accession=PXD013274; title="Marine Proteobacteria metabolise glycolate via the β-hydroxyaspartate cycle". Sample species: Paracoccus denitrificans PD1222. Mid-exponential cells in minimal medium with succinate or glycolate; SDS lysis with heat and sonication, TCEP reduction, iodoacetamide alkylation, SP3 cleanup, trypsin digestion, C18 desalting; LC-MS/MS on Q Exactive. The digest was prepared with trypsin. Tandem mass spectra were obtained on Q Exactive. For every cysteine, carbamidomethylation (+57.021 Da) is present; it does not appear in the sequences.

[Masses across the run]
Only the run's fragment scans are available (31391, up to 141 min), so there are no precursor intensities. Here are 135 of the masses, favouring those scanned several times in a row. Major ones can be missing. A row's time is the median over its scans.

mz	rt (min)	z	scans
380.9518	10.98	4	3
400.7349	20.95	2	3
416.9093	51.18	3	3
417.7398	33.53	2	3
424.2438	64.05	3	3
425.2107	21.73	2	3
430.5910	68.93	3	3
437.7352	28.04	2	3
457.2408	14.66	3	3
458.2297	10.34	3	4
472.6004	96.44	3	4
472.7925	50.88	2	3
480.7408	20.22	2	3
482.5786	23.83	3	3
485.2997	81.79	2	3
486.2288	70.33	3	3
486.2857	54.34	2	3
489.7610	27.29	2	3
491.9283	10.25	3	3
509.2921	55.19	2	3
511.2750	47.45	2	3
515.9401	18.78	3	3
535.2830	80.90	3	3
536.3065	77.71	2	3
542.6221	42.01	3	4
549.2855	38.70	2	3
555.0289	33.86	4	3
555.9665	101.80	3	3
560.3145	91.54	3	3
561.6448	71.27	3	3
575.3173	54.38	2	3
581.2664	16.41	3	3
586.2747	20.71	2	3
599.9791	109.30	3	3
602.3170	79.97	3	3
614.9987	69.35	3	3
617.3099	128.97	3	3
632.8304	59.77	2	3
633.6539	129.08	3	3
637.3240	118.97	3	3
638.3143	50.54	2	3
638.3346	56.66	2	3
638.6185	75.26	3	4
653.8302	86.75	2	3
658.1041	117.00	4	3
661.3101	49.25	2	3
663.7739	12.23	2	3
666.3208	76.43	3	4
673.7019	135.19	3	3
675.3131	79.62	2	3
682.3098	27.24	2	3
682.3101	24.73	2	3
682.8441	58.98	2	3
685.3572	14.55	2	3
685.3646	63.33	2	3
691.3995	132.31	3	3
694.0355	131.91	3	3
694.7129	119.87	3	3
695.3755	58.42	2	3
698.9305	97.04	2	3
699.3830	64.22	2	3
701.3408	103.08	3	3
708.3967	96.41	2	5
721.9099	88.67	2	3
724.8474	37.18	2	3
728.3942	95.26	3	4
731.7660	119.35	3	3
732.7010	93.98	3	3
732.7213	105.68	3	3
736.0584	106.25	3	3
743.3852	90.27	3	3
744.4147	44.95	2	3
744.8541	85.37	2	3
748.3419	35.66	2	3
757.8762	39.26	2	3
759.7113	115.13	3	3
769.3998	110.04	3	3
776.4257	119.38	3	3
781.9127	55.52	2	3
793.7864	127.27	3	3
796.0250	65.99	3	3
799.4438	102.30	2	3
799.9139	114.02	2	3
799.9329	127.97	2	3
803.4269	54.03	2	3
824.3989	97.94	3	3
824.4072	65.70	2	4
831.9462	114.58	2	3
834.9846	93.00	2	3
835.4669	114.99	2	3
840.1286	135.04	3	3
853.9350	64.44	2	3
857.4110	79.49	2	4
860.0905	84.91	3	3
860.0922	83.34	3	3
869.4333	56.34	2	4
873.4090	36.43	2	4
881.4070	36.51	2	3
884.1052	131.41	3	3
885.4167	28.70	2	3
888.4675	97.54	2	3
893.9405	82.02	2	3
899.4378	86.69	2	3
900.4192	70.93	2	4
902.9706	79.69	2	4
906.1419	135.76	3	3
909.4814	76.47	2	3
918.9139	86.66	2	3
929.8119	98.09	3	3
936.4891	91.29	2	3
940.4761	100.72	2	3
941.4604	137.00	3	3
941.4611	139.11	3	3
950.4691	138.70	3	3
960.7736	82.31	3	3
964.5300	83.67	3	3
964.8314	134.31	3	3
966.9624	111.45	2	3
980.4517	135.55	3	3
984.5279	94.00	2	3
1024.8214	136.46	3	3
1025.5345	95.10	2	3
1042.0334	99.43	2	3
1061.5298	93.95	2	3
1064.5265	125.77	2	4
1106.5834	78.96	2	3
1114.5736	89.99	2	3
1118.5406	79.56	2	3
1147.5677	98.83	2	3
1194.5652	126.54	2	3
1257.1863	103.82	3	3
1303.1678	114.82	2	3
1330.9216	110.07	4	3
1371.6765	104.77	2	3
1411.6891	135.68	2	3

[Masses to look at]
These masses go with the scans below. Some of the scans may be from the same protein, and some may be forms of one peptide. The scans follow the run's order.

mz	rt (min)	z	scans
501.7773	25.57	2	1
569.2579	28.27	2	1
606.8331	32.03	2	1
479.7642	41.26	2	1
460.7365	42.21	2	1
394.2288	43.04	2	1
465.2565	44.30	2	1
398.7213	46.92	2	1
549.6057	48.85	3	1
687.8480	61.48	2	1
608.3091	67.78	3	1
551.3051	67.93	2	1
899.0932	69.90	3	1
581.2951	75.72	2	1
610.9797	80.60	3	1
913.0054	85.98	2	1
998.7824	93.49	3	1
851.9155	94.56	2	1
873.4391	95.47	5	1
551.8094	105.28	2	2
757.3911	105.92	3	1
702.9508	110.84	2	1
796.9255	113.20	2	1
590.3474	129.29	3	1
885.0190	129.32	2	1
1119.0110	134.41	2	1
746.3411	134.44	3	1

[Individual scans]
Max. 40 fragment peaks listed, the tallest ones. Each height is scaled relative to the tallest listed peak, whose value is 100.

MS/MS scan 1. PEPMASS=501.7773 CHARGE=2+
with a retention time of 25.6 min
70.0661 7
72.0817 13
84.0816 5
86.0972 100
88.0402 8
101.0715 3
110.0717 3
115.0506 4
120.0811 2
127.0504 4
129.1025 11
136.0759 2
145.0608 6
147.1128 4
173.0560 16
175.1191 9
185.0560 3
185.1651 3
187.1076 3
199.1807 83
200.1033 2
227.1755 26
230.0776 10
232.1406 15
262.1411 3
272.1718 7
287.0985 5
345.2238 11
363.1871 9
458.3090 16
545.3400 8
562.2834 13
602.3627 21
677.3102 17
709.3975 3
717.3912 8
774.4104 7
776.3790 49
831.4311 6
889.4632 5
Peak assignments: y1+ +K = 147.1128 | y2+ +D = 262.1411 | y3+ +T = 363.1871 | y5+ +AQ = 562.2834 | y6+ +D = 677.3102 | y7+ +V = 776.3790 | y8+ +I = 889.4632 | b2+ +LI = 227.1755 | y1-H2O+ = 129.1025 | a2+ = 199.1807 | int AQ = 200.1033 | imm V = 72.0817 | imm K-NH3 = 84.0816 | imm L/I = 86.0972 | imm D = 88.0402 | imm Q = 101.0715
Possible identities:
#1 LIVDAQTDK, 0.99
Protein: NADPH-glutathione reductase (Pden_3669, A1B892)

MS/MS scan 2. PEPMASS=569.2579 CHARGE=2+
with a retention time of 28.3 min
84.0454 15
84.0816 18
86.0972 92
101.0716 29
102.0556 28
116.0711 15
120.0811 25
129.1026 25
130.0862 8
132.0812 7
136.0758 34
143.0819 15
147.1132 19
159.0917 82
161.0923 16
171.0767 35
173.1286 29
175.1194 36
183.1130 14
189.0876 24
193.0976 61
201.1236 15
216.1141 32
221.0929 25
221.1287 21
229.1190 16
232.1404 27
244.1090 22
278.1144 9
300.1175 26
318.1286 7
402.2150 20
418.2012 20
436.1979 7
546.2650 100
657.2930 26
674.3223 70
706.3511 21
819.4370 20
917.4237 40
Peak assignments: y1+ +R = 175.1194 | y2+ +G = 232.1404 | y4+ +GE = 418.2012 | y6+ +GA = 546.2650 | y7+ +Q = 674.3223 | y9+ +GW = 917.4237 | b2+ +GY = 221.0929 | b3+ +G = 278.1144 | y7-NH3+ = 657.2930 | a2+ = 193.0976 | int GW-CO = 216.1141 | int GW = 244.1090 | imm E-H2O = 84.0454 | imm Q = 101.0716 | imm E = 102.0556 | imm Y = 136.0758 | imm W = 159.0917
Possible identities:
#1 GYGWQGAGEGR, 0.99
Protein: NADPH-glutathione reductase (Pden_3669, A1B892)

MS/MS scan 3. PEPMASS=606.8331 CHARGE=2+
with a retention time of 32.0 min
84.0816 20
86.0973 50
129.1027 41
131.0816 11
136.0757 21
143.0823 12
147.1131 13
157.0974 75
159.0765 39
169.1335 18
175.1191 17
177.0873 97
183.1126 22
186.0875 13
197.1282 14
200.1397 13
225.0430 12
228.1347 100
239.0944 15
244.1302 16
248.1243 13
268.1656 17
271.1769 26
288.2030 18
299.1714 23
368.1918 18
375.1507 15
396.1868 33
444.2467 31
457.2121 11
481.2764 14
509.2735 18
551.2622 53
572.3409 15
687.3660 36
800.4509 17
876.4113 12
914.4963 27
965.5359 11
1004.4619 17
Peak assignments: y2+ +SA = 177.0873 | y3+ +A = 248.1243 | y5+ +PV = 444.2467 | y6+ +K = 572.3409 | y7+ +D = 687.3660 | y8+ +L = 800.4509 | y9+ +N = 914.4963 | b2+ +VG = 157.0974 | b3+ +A = 228.1347 | b4+ +A = 299.1714 | b10+ = 965.5359 | y2-H2O+ = 159.0765 | b5-NH3+ = 396.1868 | b6-NH3+ = 509.2735 | a2+ = 129.1027 | a3+ = 200.1397 | a4+ = 271.1769 | int AA = 143.0823 | int PV-CO = 169.1335 | int AN = 186.0875 | int PV = 197.1282 | int DK = 244.1302 | int PVA = 268.1656 | imm K-NH3 = 84.0816 | imm L/I = 86.0973
Possible identities:
#1 VGAANLDKPVASA, 0.99
Protein: NADPH-glutathione reductase (Pden_3669, A1B892)

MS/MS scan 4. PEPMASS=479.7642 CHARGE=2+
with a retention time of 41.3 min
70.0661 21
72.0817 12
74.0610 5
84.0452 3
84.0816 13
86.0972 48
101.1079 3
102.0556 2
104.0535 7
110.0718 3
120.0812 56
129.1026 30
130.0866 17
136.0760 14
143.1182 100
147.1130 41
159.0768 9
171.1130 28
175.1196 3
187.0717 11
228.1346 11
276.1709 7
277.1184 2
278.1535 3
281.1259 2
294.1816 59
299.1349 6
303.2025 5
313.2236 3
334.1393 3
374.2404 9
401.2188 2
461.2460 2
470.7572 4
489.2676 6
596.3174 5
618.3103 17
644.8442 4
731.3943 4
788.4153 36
Peak assignments: y1+ +K = 147.1130 | y3+ +GV = 303.2025 | y4+ +A = 374.2404 | y5+ +D = 489.2676 | y6+ +E = 618.3103 | y7+ +L = 731.3943 | y8+ +G = 788.4153 | b2+ +GL = 171.1130 | b3+ +G = 228.1346 | y1-H2O+ = 129.1026 | y1-NH3+ = 130.0866 | a2+ = 143.1182 | p-H2O++ = 470.7572 | int DA-CO = 159.0768 | int DA = 187.0717 | imm V = 72.0817 | imm E-H2O = 84.0452 | imm K-NH3 = 84.0816 | imm L/I = 86.0972 | imm K = 101.1079 | imm E = 102.0556
Possible identities:
#1 GLGLEDAGVK, 0.99
Protein: NADPH-glutathione reductase (Pden_3669, A1B892)

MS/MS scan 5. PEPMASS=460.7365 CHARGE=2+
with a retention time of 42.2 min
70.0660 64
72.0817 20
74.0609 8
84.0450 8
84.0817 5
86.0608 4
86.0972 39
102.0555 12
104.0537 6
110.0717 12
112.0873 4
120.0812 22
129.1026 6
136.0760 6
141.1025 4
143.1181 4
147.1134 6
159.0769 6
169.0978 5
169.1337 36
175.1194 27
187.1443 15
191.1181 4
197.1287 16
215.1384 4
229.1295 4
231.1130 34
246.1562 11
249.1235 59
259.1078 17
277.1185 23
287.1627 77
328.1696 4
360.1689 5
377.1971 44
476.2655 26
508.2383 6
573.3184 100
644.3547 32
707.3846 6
Peak assignments: y1+ +R = 175.1194 | y2+ +A = 246.1562 | y3+ +M = 377.1971 | y4+ +V = 476.2655 | y5+ +P = 573.3184 | y5++ = 287.1627 | y6+ +A = 644.3547 | b2+ +EF = 277.1185 | y2-NH3+ = 229.1295 | y3-NH3+ = 360.1689 | b2-H2O+ = 259.1078 | a1+ = 102.0555 | a2+ = 249.1235 | int AP-CO = 141.1025 | int AP = 169.0978 | int PV-CO = 169.1337 | int PV = 197.1287 | int PVM = 328.1696 | imm P = 70.0660 | imm V = 72.0817 | imm E-H2O = 84.0450 | imm M = 104.0537 | imm R-NH3 = 112.0873 | imm F = 120.0812
Possible identities:
#1 EFAPVMAR, 0.99
Protein: 2-dehydro-3-deoxyphosphooctonate aldolase (kdsA, A1B1E4)

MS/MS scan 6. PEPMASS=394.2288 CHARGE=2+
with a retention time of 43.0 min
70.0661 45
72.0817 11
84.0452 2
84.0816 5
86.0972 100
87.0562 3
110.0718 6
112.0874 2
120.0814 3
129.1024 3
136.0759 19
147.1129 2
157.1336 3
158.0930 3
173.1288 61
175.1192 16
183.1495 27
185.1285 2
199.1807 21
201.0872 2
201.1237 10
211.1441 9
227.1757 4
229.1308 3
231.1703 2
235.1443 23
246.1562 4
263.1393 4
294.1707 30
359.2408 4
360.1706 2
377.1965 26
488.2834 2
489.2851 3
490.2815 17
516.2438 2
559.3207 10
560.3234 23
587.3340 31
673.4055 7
Peak assignments: y1+ +R = 175.1192 | y2+ +A = 246.1562 | y3+ +M = 377.1965 | y4+ +I = 490.2815 | y5+ +P = 587.3340 | y5++ = 294.1707 | b2+ +SL = 201.1237 | y1-NH3+ = 158.0930 | y2-NH3+ = 229.1308 | y3-NH3+ = 360.1706 | a2+ = 173.1288 | int LP-CO = 183.1495 | int LP = 211.1441 | imm P = 70.0661 | imm L/I = 86.0972 | imm R-NH3 = 112.0874
Possible identities:
#1 SLPIMAR, 0.99
Protein: 2-dehydro-3-deoxyphosphooctonate aldolase (kdsA, A1B1E4)

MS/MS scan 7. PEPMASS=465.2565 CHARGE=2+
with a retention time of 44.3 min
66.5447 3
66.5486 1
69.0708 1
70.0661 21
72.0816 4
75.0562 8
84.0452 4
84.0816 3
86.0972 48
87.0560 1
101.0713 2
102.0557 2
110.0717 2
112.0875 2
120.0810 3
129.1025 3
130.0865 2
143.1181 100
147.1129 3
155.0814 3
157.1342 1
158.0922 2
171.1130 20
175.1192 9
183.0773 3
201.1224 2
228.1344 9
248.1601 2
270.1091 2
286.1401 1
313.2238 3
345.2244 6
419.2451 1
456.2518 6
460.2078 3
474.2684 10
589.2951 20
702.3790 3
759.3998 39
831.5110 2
Peak assignments: y1+ +R = 175.1192 | y3+ +GL = 345.2244 | y4+ +E = 474.2684 | y5+ +D = 589.2951 | y6+ +I = 702.3790 | y7+ +G = 759.3998 | b2+ +GI = 171.1130 | b3+ +G = 228.1344 | y1-NH3+ = 158.0922 | a2+ = 143.1181 | int GID = 286.1401 | imm E-H2O = 84.0452 | imm L/I = 86.0972 | imm E = 102.0557 | imm R-NH3 = 112.0875
Possible identities:
#1 GIGIDEGLR, 0.99
Protein: 2-dehydro-3-deoxyphosphooctonate aldolase (kdsA, A1B1E4)

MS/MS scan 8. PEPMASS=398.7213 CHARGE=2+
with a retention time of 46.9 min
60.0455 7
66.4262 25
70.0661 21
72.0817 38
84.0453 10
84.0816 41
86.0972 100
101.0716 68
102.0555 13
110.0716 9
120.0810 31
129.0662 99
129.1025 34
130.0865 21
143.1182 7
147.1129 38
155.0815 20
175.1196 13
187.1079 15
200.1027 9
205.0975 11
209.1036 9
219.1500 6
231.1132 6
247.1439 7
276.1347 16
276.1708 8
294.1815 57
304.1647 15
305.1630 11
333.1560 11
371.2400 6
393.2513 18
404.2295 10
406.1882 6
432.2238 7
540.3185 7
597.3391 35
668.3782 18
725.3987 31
Peak assignments: y1+ +K = 147.1129 | y2+ +F = 294.1815 | y3+ +V = 393.2513 | y4+ +F = 540.3185 | y5+ +G = 597.3391 | y6+ +A = 668.3782 | y7+ +G = 725.3987 | b2+ +AG = 129.0662 | b3+ +A = 200.1027 | y1-H2O+ = 129.1025 | y1-NH3+ = 130.0865 | y2-H2O+ = 276.1708 | a2+ = 101.0716 | int GF = 205.0975 | int FV-CO = 219.1500 | int FV = 247.1439 | int AGF = 276.1347 | int GFV = 304.1647 | int GAGF = 333.1560 | imm V = 72.0817 | imm K-NH3 = 84.0816 | imm F = 120.0810
Possible identities:
#1 AGAGFVFK, 0.99
Protein: 2-dehydro-3-deoxyphosphooctonate aldolase (kdsA, A1B1E4)

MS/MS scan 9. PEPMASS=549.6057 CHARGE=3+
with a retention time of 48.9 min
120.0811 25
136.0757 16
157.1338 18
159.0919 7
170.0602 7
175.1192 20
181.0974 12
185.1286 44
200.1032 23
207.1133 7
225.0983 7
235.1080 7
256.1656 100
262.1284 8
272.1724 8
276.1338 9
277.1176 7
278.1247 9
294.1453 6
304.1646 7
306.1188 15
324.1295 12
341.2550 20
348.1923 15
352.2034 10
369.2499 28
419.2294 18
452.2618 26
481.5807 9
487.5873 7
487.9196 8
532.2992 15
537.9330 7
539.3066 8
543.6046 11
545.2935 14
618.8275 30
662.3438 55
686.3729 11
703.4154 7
Peak assignments: y1+ +R = 175.1192 | y2+ +P = 272.1724 | y6++ = 352.2034 | y8++ +TV = 452.2618 | y10++ +AD = 545.2935 | y11++ +F = 618.8275 | y12++ +S = 662.3438 | y13+++ +H = 487.5873 | b3+ +EGH = 324.1295 | y5-NH3+ = 539.3066 | y6-NH3+ = 686.3729 | b3-H2O+ = 306.1188 | p-H2O+++ = 543.6046 | int FGA = 276.1338 | int VFG = 304.1646 | int TVF = 348.1923 | imm F = 120.0811 | y13+++ iso1 = 487.9196
Possible identities:
#1 EGHSFADTVFGARPR, 0.99
Protein: NADPH-glutathione reductase (Pden_3669, A1B892)

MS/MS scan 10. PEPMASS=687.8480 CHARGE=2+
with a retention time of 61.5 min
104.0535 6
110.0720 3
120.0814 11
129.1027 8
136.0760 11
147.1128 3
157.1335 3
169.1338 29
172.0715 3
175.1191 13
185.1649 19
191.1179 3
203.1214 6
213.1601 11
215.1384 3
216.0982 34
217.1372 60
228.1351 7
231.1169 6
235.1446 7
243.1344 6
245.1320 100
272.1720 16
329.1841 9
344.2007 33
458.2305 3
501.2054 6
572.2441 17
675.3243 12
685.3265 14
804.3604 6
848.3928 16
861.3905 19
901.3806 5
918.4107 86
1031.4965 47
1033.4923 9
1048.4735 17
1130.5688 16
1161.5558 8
Peak assignments: y1+ +R = 175.1191 | y2+ +P = 272.1720 | y6+ = 675.3243 | y7+ +E = 804.3604 | y8+ +G = 861.3905 | y9+ +G = 918.4107 | y10+ +L = 1031.4965 | y11+ +V = 1130.5688 | b2+ +LM = 245.1320 | b3+ +V = 344.2007 | y9-NH3+ = 901.3806 | a2+ = 217.1372 | int NG = 172.0715 | int VL-CO = 185.1649 | int MV-CO = 203.1214 | int VL = 213.1601 | int LGG = 228.1351 | int MV = 231.1169 | imm M = 104.0535
Possible identities:
#1 LMVLGGETMNGPR, 0.99
Protein: Pirin domain protein (Pden_3510, A1B7T6)

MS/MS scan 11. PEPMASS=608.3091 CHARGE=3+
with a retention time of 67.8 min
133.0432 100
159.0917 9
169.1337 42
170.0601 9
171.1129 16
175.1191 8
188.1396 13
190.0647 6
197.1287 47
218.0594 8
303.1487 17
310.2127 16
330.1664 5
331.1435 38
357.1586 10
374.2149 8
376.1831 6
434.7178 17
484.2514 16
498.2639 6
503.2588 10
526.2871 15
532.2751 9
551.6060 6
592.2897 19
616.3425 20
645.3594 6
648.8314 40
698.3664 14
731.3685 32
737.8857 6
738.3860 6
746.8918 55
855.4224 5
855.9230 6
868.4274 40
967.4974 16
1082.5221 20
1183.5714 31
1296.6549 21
Peak assignments: y1+ +R = 175.1191 | y3+ +QA = 374.2149 | y4+ +E = 503.2588 | y5+ +I = 616.3425 | y6+ +D = 731.3685 | y7+ +H = 868.4274 | y7++ = 434.7178 | y8+ +V = 967.4974 | y8++ = 484.2514 | y9+ +D = 1082.5221 | y10+ +T = 1183.5714 | y10++ = 592.2897 | y11+ +L = 1296.6549 | y11++ = 648.8314 | y12++ +V = 698.3664 | y13++ +P = 746.8918 | y13+++ = 498.2639 | y14+++ +C = 551.6060 | y15++ +G = 855.4224 | b2+ +IG = 171.1129 | b3+ +C = 331.1435 | y13-H2O++ = 737.8857 | a3+ = 303.1487 | int PV-CO = 169.1337 | int GC-CO = 190.0647 | int PV = 197.1287 | int GC = 218.0594 | int PVL = 310.2127 | int LTD = 330.1664 | int CPV = 357.1586 | int PVLTD = 526.2871 | imm C(cam) = 133.0432 | y13-H2O++ iso1 = 738.3860 | y15++ iso1 = 855.9230
Possible identities:
#1 IGCPVLTDVHDIEQAR, 0.99
Protein: 2-dehydro-3-deoxyphosphooctonate aldolase (kdsA, A1B1E4)

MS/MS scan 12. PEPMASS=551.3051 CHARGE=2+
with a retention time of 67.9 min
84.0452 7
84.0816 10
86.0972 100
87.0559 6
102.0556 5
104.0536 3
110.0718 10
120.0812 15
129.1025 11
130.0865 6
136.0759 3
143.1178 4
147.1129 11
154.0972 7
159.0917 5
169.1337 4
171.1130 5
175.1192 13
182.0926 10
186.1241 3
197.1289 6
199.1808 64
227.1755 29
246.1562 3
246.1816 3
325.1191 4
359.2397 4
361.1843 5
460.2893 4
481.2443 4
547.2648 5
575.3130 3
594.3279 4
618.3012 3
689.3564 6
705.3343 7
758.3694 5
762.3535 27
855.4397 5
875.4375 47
Peak assignments: y1+ +R = 175.1192 | y3+ +GE = 361.1843 | y4+ +W = 547.2648 | y5+ +A = 618.3012 | y6+ +S = 705.3343 | y7+ +G = 762.3535 | y8+ +L = 875.4375 | b2+ +LI = 227.1755 | a2+ = 199.1808 | int LG-CO = 143.1178 | int LG = 171.1130 | imm E-H2O = 84.0452 | imm L/I = 86.0972 | imm E = 102.0556 | imm W = 159.0917
Possible identities:
#1 LILGSAWGER, 0.99
Protein: Pirin domain protein (Pden_3510, A1B7T6)

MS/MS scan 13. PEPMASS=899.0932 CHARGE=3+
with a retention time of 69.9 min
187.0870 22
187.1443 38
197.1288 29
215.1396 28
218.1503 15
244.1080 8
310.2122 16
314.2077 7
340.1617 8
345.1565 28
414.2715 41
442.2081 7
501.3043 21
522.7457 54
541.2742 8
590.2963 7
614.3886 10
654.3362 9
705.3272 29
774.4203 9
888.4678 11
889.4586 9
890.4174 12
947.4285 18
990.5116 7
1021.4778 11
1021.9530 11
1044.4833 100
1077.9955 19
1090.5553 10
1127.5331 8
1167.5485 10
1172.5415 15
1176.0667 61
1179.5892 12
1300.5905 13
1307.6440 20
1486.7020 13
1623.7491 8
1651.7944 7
Peak assignments: y8+ = 705.3272 | y10+ +GQ = 890.4174 | y11+ +G = 947.4285 | y12+ +P = 1044.4833 | y12++ = 522.7457 | y13+ +Q = 1172.5415 | y14+ +Q = 1300.5905 | y16+ +SV = 1486.7020 | y17+ +H = 1623.7491 | y22++ = 1077.9955 | y23++ +V = 1127.5331 | y24++ +P = 1176.0667 | b3+ +TGW = 345.1565 | b4+ +P = 442.2081 | b5+ +V = 541.2742 | b15+ = 1651.7944 | y24-NH3++ = 1167.5485 | int PV = 197.1288 | int GW = 244.1080 | int PVI = 310.2122 | int QPGG = 340.1617
Possible identities:
#1 TGWPVIMDATHSVQQPGGQGGSSGGQR, 0.90
Protein: 2-dehydro-3-deoxyphosphooctonate aldolase (kdsA, A1B1E4)

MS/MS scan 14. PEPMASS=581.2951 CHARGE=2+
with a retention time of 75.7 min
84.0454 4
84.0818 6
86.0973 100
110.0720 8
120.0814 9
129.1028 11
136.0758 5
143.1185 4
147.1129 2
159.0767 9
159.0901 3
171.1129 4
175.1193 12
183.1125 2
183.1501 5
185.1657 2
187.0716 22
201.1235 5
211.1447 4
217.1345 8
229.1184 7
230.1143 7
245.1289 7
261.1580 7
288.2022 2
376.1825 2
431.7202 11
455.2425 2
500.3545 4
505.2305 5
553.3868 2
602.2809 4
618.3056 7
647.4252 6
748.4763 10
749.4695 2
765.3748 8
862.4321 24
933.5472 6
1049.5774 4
Peak assignments: y1+ +K = 147.1129 | y3+ +GG = 261.1580 | y4+ +D = 376.1825 | y5+ +E = 505.2305 | y6+ +L = 618.3056 | y7+ +F = 765.3748 | y8+ +P = 862.4321 | y8++ = 431.7202 | b2+ +DA = 187.0716 | y1-H2O+ = 129.1028 | a2+ = 159.0767 | int LP-CO = 183.1501 | int LP = 211.1447 | int PF-CO = 217.1345 | int PF = 245.1289 | int PFLED = 602.2809 | imm E-H2O = 84.0454 | imm K-NH3 = 84.0818 | imm L/I = 86.0973 | imm F = 120.0814
Possible identities:
#1 DALPFLEDGGK, 0.99
Protein: Pirin domain protein (Pden_3510, A1B7T6)
Probable second peptide in the scan: LDGQTFVIIR, 2+, precursor 581.34. Ions: y1+ = 175.1193 | b2+ = 229.1184 | y2+ = 288.2022 | y4+ = 500.3545 | y5+ = 647.4252 | y6+ = 748.4763 | y8+ = 933.5472

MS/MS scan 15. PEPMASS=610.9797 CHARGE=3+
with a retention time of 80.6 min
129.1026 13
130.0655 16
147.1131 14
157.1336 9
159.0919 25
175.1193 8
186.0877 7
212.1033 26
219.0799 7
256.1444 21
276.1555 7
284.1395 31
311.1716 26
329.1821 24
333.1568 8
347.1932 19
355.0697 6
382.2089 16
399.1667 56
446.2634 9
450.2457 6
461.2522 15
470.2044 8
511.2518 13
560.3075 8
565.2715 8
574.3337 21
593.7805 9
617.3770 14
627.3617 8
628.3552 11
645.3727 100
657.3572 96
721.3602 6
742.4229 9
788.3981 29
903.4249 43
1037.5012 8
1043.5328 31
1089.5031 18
Peak assignments: y1+ +K = 147.1131 | y2+ +E = 276.1555 | y3+ +A = 347.1932 | y4+ +V = 446.2634 | y5+ +N = 560.3075 | y6+ +P = 657.3572 | y6++ = 329.1821 | y7+ +M = 788.3981 | y8+ +D = 903.4249 | y9+ +W = 1089.5031 | y10++ +P = 593.7805 | b4+ = 461.2522 | b5+ +L = 574.3337 | b6+ +A = 645.3727 | b7+ +P = 742.4229 | b9+ +WD = 1043.5328 | y1-H2O+ = 129.1026 | b6-H2O+ = 627.3617 | a6+ = 617.3770 | int GQ = 186.0877 | int PN = 212.1033 | int PW-CO = 256.1444 | int PW = 284.1395 | int PNV = 311.1716 | int GQF = 333.1568 | int PNVA = 382.2089 | int PWD = 399.1667 | int APWD = 470.2044 | int PNVAE = 511.2518 | imm W = 159.0919
Possible identities:
#1 KGQFLAPWDMPNVAEK, 0.99
Protein: 2-dehydro-3-deoxyphosphooctonate aldolase (kdsA, A1B1E4)

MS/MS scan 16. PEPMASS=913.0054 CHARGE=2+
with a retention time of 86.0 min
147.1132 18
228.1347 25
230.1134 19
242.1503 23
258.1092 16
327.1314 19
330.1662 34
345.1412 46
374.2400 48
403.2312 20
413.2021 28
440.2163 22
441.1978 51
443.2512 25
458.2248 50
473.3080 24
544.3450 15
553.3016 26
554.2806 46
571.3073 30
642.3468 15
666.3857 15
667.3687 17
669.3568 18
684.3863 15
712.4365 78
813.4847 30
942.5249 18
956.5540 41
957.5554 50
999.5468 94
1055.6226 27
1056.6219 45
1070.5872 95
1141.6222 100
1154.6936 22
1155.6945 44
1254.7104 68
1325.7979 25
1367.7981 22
Peak assignments: y1+ +K = 147.1132 | y3+ +NI = 374.2400 | y4+ +V = 473.3080 | y5+ +A = 544.3450 | y7+ +PA = 712.4365 | y8+ +T = 813.4847 | y9+ +E = 942.5249 | y10+ +G = 999.5468 | y11+ +A = 1070.5872 | y12+ +A = 1141.6222 | y13+ +L = 1254.7104 | y14+ +L = 1367.7981 | b2+ +QT = 230.1134 | b3+ +D = 345.1412 | b4+ +L = 458.2248 | b5+ +L = 571.3073 | b6+ +L = 684.3863 | b3-H2O+ = 327.1314 | b4-H2O+ = 440.2163 | b4-NH3+ = 441.1978 | b5-H2O+ = 553.3016 | b5-NH3+ = 554.2806 | b6-H2O+ = 666.3857 | b6-NH3+ = 667.3687 | int NI = 228.1347 | int AAV = 242.1503 | int AGE = 258.1092 | int TDL = 330.1662 | int TDLL = 443.2512
Possible identities:
#1 QTDLLLAAGETPAAVNIK, 0.99
Protein: 2-dehydro-3-deoxyphosphooctonate aldolase (kdsA, A1B1E4)

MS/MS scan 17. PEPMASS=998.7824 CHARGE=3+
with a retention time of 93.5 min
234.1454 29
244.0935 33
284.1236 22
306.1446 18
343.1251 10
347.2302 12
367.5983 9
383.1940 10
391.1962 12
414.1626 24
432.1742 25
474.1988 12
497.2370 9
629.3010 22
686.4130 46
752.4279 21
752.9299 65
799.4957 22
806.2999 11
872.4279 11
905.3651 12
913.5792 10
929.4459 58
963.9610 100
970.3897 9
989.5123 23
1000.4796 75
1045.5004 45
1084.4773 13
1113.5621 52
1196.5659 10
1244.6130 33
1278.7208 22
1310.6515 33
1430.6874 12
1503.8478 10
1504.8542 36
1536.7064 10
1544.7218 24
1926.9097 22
Peak assignments: y3+ +SER = 391.1962 | y5+ +TH = 629.3010 | y8+ +SGV = 872.4279 | y9+ +G = 929.4459 | y10+ +A = 1000.4796 | y11+ +I = 1113.5621 | y12+ +M = 1244.6130 | y13+ +W = 1430.6874 | y14+ +N = 1544.7218 | y18+ = 1926.9097 | y18++ = 963.9610 | y19++ +Y = 1045.5004 | b5+ = 432.1742 | b8+ +DQM = 806.2999 | b9+ +V = 905.3651 | y5-H2O++ = 306.1446 | b4-H2O+ = 343.1251 | b5-H2O+ = 414.1626 | int DQ = 244.0935 | int PGE = 284.1236 | int PGEV = 383.1940 | int DQMV = 474.1988 | int PGEVN = 497.2370
Possible identities:
#1 DSTGADQMVYPGEVNWMIAGSGVTHSER, 0.90
Protein: Pirin domain protein (Pden_3510, A1B7T6)

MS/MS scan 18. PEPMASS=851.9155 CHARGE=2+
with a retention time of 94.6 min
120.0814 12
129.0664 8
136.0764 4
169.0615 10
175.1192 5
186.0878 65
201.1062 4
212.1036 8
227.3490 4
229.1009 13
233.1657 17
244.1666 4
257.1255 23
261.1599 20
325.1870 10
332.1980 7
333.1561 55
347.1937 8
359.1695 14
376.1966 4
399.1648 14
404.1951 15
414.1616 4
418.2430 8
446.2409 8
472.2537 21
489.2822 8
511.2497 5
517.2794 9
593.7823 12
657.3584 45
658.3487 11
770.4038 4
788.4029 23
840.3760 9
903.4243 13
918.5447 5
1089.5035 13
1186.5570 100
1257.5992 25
Compared with scan 15, this peptide measures about 128.10 Da lighter. The peaks in common include that scan's y3+, y6+, y7+, y8+, y9+ and y10++. Shifted by that mass: scan 15's b4+ to 333.1561 (b3+ here), b5+ to 446.2409 (b4+ here), b6+ to 517.2794 (b5+ here).
Peak assignments: y3+ +AEK = 347.1937 | y6+ +PNV = 657.3584 | y7+ +M = 788.4029 | y8+ +D = 903.4243 | y9+ +W = 1089.5035 | y10+ +P = 1186.5570 | y10++ = 593.7823 | y11+ +A = 1257.5992 | b2+ +GQ = 186.0878 | b3+ +F = 333.1561 | b4+ +L = 446.2409 | b5+ +A = 517.2794 | b2-NH3+ = 169.0615 | a4+ = 418.2430 | a5+ = 489.2822 | int MP-CO = 201.1062 | int PN = 212.1036 | int MP = 229.1009 | int FL-CO = 233.1657 | int FL = 261.1599 | int FLA = 332.1980 | int PWD = 399.1648 | int PNVAE = 511.2497 | imm F = 120.0814
Possible identities:
#1 GQFLAPWDMPNVAEK, 0.99
Protein: 2-dehydro-3-deoxyphosphooctonate aldolase (kdsA, A1B1E4)

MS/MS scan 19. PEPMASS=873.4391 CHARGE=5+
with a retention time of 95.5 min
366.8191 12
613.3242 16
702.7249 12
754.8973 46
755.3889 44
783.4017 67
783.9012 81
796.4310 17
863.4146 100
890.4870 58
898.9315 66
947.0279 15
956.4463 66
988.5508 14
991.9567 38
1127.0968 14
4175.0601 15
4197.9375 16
Peak assignments: y10++ = 613.3242 | y13++ +PAD = 754.8973 | y14++ +G = 783.4017 | y15++ +C = 863.4146 | y16++ +A = 898.9315 | y17++ +D = 956.4463 | y18++ +A = 991.9567 | b17++ = 890.4870 | b18++ +L = 947.0279 | b15-H2O++ = 796.4310 | b19-H2O++ = 988.5508 | y14++ iso1 = 783.9012
Possible identities:
#1 LVASAVYTRPHELATIGLTEEEADACGPADVYVASFRPMR, 0.60
Protein: NADPH-glutathione reductase (Pden_3669, A1B892), if the peptide is right

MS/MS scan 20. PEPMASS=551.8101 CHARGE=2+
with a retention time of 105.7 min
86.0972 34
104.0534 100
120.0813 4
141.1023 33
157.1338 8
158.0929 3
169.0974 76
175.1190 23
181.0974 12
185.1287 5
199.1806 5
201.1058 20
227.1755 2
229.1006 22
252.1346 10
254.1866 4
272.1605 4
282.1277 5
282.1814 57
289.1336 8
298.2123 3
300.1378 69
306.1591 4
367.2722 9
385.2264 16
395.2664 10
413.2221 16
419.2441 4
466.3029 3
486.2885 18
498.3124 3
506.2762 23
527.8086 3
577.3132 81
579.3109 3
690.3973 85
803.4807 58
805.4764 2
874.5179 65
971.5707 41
Peak assignments: y1+ +R = 175.1190 | y2+ +M = 306.1591 | y3+ +L = 419.2441 | y4+ +S = 506.2762 | y5+ +A = 577.3132 | y6+ +I = 690.3973 | y7+ +L = 803.4807 | y8+ +A = 874.5179 | y9+ +P = 971.5707 | y9++ = 486.2885 | b2+ +MP = 229.1006 | b3+ +A = 300.1378 | b4+ +L = 413.2221 | y1-NH3+ = 158.0929 | y2-NH3+ = 289.1336 | b3-H2O+ = 282.1277 | a2+ = 201.1058 | a4+ = 385.2264 | int PA-CO = 141.1023 | int AL-CO = 157.1338 | int PA = 169.0974 | int AL = 185.1287 | int LI-CO = 199.1806 | int LI = 227.1755 | int IAS = 272.1605 | int PAL = 282.1814 | int ALI = 298.2123 | int PALI = 395.2664 | int PALIA = 466.3029 | imm L/I = 86.0972 | imm M = 104.0534
Possible identities:
#1 MPALIASLMR, 0.99
Protein: 2-dehydro-3-deoxyphosphooctonate aldolase (kdsA, A1B1E4)

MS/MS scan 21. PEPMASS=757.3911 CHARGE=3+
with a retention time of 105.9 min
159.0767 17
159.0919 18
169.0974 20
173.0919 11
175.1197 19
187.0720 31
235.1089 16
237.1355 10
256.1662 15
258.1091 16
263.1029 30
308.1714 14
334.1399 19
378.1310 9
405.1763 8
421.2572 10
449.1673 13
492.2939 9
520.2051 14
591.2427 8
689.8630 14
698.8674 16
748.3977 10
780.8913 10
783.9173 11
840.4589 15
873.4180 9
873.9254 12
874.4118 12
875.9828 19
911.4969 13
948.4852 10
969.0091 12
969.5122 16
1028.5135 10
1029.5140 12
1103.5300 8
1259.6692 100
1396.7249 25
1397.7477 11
Peak assignments: y1+ +R = 175.1197 | y6+ = 748.3977 | y8+ +AE = 948.4852 | y11+ +PTL = 1259.6692 | y12+ +H = 1396.7249 | y12++ = 698.8674 | y14++ +AV = 783.9173 | y15++ +I = 840.4589 | y16++ +A = 875.9828 | y17++ +A = 911.4969 | y18++ +D = 969.0091 | b2+ +AD = 187.0720 | b3+ +F = 334.1399 | b4+ +D = 449.1673 | b5+ +A = 520.2051 | b6+ +A = 591.2427 | y12-H2O++ = 689.8630 | a2+ = 159.0767 | int DF-CO = 235.1089 | int VH = 237.1355 | int AAI = 256.1662 | int DAA = 258.1091 | int DF = 263.1029 | int AVH = 308.1714 | int DFD = 378.1310 | int FDAA = 405.1763 | int IAVH = 421.2572 | y18++ iso1 = 969.5122
Possible identities:
#1 ADFDAAIAVHPTLAEELVTMR, 0.99
Protein: NADPH-glutathione reductase (Pden_3669, A1B892)

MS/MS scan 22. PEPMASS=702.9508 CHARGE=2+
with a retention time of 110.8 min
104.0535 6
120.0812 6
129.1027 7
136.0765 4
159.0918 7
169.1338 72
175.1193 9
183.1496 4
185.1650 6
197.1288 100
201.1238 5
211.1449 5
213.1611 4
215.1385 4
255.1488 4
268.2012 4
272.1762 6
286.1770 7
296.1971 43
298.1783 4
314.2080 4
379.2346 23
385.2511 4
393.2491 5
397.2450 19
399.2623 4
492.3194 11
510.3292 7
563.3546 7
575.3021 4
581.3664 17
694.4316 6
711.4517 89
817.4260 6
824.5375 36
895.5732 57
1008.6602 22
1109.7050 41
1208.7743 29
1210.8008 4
Peak assignments: none
Possible identities: not identified

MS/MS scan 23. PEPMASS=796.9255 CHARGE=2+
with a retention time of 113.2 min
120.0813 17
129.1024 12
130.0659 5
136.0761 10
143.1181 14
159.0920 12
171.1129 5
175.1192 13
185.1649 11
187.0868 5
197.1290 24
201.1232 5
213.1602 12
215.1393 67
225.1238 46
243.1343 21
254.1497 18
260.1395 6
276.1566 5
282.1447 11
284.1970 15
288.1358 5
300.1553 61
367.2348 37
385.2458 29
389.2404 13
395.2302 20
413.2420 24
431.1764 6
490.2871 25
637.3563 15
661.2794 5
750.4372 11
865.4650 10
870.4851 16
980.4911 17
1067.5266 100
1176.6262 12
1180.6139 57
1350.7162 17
Peak assignments: y2+ +EK = 276.1566 | y3+ +L = 389.2404 | y4+ +T = 490.2871 | y5+ +F = 637.3563 | y6+ +L = 750.4372 | y7+ +D = 865.4650 | y8+ +D = 980.4911 | y9+ +S = 1067.5266 | y10+ +I = 1180.6139 | y12+ +GL = 1350.7162 | b2+ +EL = 243.1343 | b3+ +G = 300.1553 | b4+ +L = 413.2420 | y1-H2O+ = 129.1024 | b2-H2O+ = 225.1238 | b3-H2O+ = 282.1447 | b4-H2O+ = 395.2302 | a2+ = 215.1393 | a4+ = 385.2458 | int LG-CO = 143.1181 | int LG = 171.1129 | int IS = 201.1232 | int LGL = 284.1970 | int ISDD = 431.1764 | imm F = 120.0813
Possible identities:
#1 ELGLISDDLFTLEK, 0.99
Protein: NADPH-glutathione reductase (Pden_3669, A1B892)

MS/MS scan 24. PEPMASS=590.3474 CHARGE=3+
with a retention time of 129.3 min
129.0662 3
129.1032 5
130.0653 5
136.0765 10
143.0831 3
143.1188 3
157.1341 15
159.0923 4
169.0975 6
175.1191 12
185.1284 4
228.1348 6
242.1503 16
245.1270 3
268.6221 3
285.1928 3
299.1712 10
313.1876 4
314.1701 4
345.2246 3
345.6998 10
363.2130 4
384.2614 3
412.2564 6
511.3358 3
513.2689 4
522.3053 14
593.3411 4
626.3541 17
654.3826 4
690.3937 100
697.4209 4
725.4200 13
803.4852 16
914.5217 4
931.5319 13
Peak assignments: y1+ +R = 175.1191 | y4+ +FLS = 522.3053 | y5+ +A = 593.3411 | y6+ +P = 690.3937 | y6++ = 345.6998 | y7+ +I = 803.4852 | y8+ +Q = 931.5319 | b2+ +LA = 185.1284 | b3+ +G = 242.1503 | b4+ +A = 313.1876 | b5+ +V = 412.2564 | b7+ +VD = 626.3541 | b8+ +V = 725.4200 | y2-NH3+ = 245.1270 | a2+ = 157.1341 | a4+ = 285.1928 | a5+ = 384.2614 | a8+ = 697.4209 | int AG = 129.0662 | int PA = 169.0975 | int GAV = 228.1348 | int AGAV = 299.1712 | int VVD = 314.1701
Possible identities:
#1 LAGAVVDVIQIPAFLSR, 0.99
Protein: 2-dehydro-3-deoxyphosphooctonate aldolase (kdsA, A1B1E4)

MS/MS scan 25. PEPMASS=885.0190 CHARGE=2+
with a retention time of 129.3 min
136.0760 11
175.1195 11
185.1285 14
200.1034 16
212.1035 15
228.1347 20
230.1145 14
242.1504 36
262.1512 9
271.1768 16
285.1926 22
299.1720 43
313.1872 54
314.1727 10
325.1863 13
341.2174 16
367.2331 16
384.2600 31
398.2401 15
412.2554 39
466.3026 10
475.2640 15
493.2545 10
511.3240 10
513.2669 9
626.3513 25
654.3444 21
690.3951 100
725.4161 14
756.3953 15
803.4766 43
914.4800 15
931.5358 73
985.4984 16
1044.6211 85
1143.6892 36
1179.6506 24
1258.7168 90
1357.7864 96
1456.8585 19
Same neutral mass as scan 24, at another charge and at about the same time. The peaks in common include scan 24's b4+, b5+, b7+, b8+, y1+, y6+, y7+ and y8+.
Peak assignments: y1+ +R = 175.1195 | y2+ +S = 262.1512 | y6+ = 690.3951 | y7+ +I = 803.4766 | y8+ +Q = 931.5358 | y9+ +I = 1044.6211 | y10+ +V = 1143.6892 | y11+ +D = 1258.7168 | y12+ +V = 1357.7864 | y13+ +V = 1456.8585 | b2+ +LA = 185.1285 | b3+ +G = 242.1504 | b4+ +A = 313.1872 | b5+ +V = 412.2554 | b6+ +V = 511.3240 | b7+ +D = 626.3513 | b8+ +V = 725.4161 | a4+ = 285.1926 | a5+ = 384.2600 | int AGA = 200.1034 | int GAV = 228.1347 | int AGAV = 299.1720 | int VVD = 314.1727 | int VIQ = 341.2174
Possible identities:
#1 LAGAVVDVIQIPAFLSR, 0.99
Protein: 2-dehydro-3-deoxyphosphooctonate aldolase (kdsA, A1B1E4)

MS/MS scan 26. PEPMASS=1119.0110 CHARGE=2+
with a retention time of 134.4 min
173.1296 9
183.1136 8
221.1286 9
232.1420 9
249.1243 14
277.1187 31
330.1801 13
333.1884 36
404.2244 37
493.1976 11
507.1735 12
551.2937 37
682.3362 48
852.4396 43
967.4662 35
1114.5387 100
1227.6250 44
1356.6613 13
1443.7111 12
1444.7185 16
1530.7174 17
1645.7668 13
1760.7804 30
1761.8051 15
Peak assignments: y2+ +GR = 232.1420 | y3+ +T = 333.1884 | y4+ +A = 404.2244 | y5+ +F = 551.2937 | y6+ +M = 682.3362 | y8+ +AV = 852.4396 | y9+ +D = 967.4662 | y10+ +F = 1114.5387 | y11+ +I = 1227.6250 | y12+ +E = 1356.6613 | y13+ +S = 1443.7111 | y14+ +S = 1530.7174 | y15+ +D = 1645.7668 | y16+ +D = 1760.7804 | b2-H2O+ = 183.1136 | b3-H2O+ = 330.1801 | a2+ = 173.1296 | int TF-CO = 221.1286 | int TF = 249.1243 | int FE = 277.1187 | int FEDD = 507.1735 | y13+ iso1 = 1444.7185
Possible identities:
#1 VTFEDDSSEIFDAVMFATGR, 0.99
Protein: NADPH-glutathione reductase (Pden_3669, A1B892)

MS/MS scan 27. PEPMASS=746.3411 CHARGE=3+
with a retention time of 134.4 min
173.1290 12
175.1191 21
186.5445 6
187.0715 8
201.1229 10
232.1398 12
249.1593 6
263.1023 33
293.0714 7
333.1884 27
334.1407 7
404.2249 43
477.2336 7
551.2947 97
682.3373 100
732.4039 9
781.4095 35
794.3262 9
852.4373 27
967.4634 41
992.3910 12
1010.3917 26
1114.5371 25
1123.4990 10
Same neutral mass as scan 26, at another charge and at about the same time. The peaks in common include that scan's y2+, y3+, y4+, y5+, y6+, y8+, y9+ and y10+.
Peak assignments: y1+ +R = 175.1191 | y2+ +G = 232.1398 | y3+ +T = 333.1884 | y4+ +A = 404.2249 | y5+ +F = 551.2947 | y6+ +M = 682.3373 | y7+ +V = 781.4095 | y8+ +A = 852.4373 | y9+ +D = 967.4634 | y10+ +F = 1114.5371 | b2+ +VT = 201.1229 | b4+ +FE = 477.2336 | b7+ +DDS = 794.3262 | b9+ +SE = 1010.3917 | b10+ +I = 1123.4990 | b9-H2O+ = 992.3910 | a2+ = 173.1290 | int DA = 187.0715 | int FD = 263.1023 | int FDA = 334.1407
Possible identities:
#1 VTFEDDSSEIFDAVMFATGR, 0.99
Protein: NADPH-glutathione reductase (Pden_3669, A1B892)

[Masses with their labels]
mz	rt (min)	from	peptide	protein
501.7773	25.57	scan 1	LIVDAQTDK	NADPH-glutathione reductase (A1B892)
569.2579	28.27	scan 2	GYGWQGAGEGR	NADPH-glutathione reductase (A1B892)
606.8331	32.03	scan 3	VGAANLDKPVASA	NADPH-glutathione reductase (A1B892)
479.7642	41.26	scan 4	GLGLEDAGVK	NADPH-glutathione reductase (A1B892)
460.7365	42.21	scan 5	EFAPVMAR	kdsA
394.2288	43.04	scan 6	SLPIMAR	kdsA
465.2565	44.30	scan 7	GIGIDEGLR	kdsA
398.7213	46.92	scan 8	AGAGFVFK	kdsA
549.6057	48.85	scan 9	EGHSFADTVFGARPR	NADPH-glutathione reductase (A1B892)
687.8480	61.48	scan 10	LMVLGGETMNGPR	Pirin domain protein (A1B7T6)
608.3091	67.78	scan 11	IGCPVLTDVHDIEQAR	kdsA
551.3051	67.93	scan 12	LILGSAWGER	Pirin domain protein (A1B7T6)
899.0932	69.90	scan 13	TGWPVIMDATHSVQQPGGQGGSSGGQR	kdsA
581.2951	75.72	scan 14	DALPFLEDGGK	Pirin domain protein (A1B7T6)
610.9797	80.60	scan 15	KGQFLAPWDMPNVAEK	kdsA
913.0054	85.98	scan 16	QTDLLLAAGETPAAVNIK	kdsA
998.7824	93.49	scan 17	DSTGADQMVYPGEVNWMIAGSGVTHSER	Pirin domain protein (A1B7T6)
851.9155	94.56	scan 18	GQFLAPWDMPNVAEK	kdsA
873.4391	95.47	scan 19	LVASAVYTRPHELATIGLTEEEADACGPADVYVASFRPMR (uncertain)	NADPH-glutathione reductase (A1B892), if the peptide is right
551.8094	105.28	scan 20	MPALIASLMR	kdsA
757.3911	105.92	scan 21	ADFDAAIAVHPTLAEELVTMR	NADPH-glutathione reductase (A1B892)
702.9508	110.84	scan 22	not assigned	-
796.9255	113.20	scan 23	ELGLISDDLFTLEK	NADPH-glutathione reductase (A1B892)
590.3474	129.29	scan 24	LAGAVVDVIQIPAFLSR	kdsA
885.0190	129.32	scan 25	LAGAVVDVIQIPAFLSR	kdsA
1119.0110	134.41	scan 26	VTFEDDSSEIFDAVMFATGR	NADPH-glutathione reductase (A1B892)
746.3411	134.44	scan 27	VTFEDDSSEIFDAVMFATGR	NADPH-glutathione reductase (A1B892)

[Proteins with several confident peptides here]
- Scans 1, 2, 3, 4, 9, 21, 23, 26 and 27: 8 peptides of NADPH-glutathione reductase (Pden_3669, A1B892). These scans cover residues 69-79, 154-167, 245-264, 270-279, 318-332, 391-399, 428-448 and 454-466 of its 466 residues. Scan 19 may belong here too.
- Scans 5, 6, 7, 8, 11, 13, 15, 16, 18, 20, 24 and 25: 11 peptides of 2-dehydro-3-deoxyphosphooctonate aldolase (kdsA, A1B1E4). These scans cover residues 46-53, 69-77, 86-152, 181-222 and 256-265 of its 277 residues.
- Scans 10, 12, 14 and 17: 4 peptides of Pirin domain protein (Pden_3510, A1B7T6). These scans cover residues 93-120, 158-168, 172-181 and 253-265 of its 314 residues.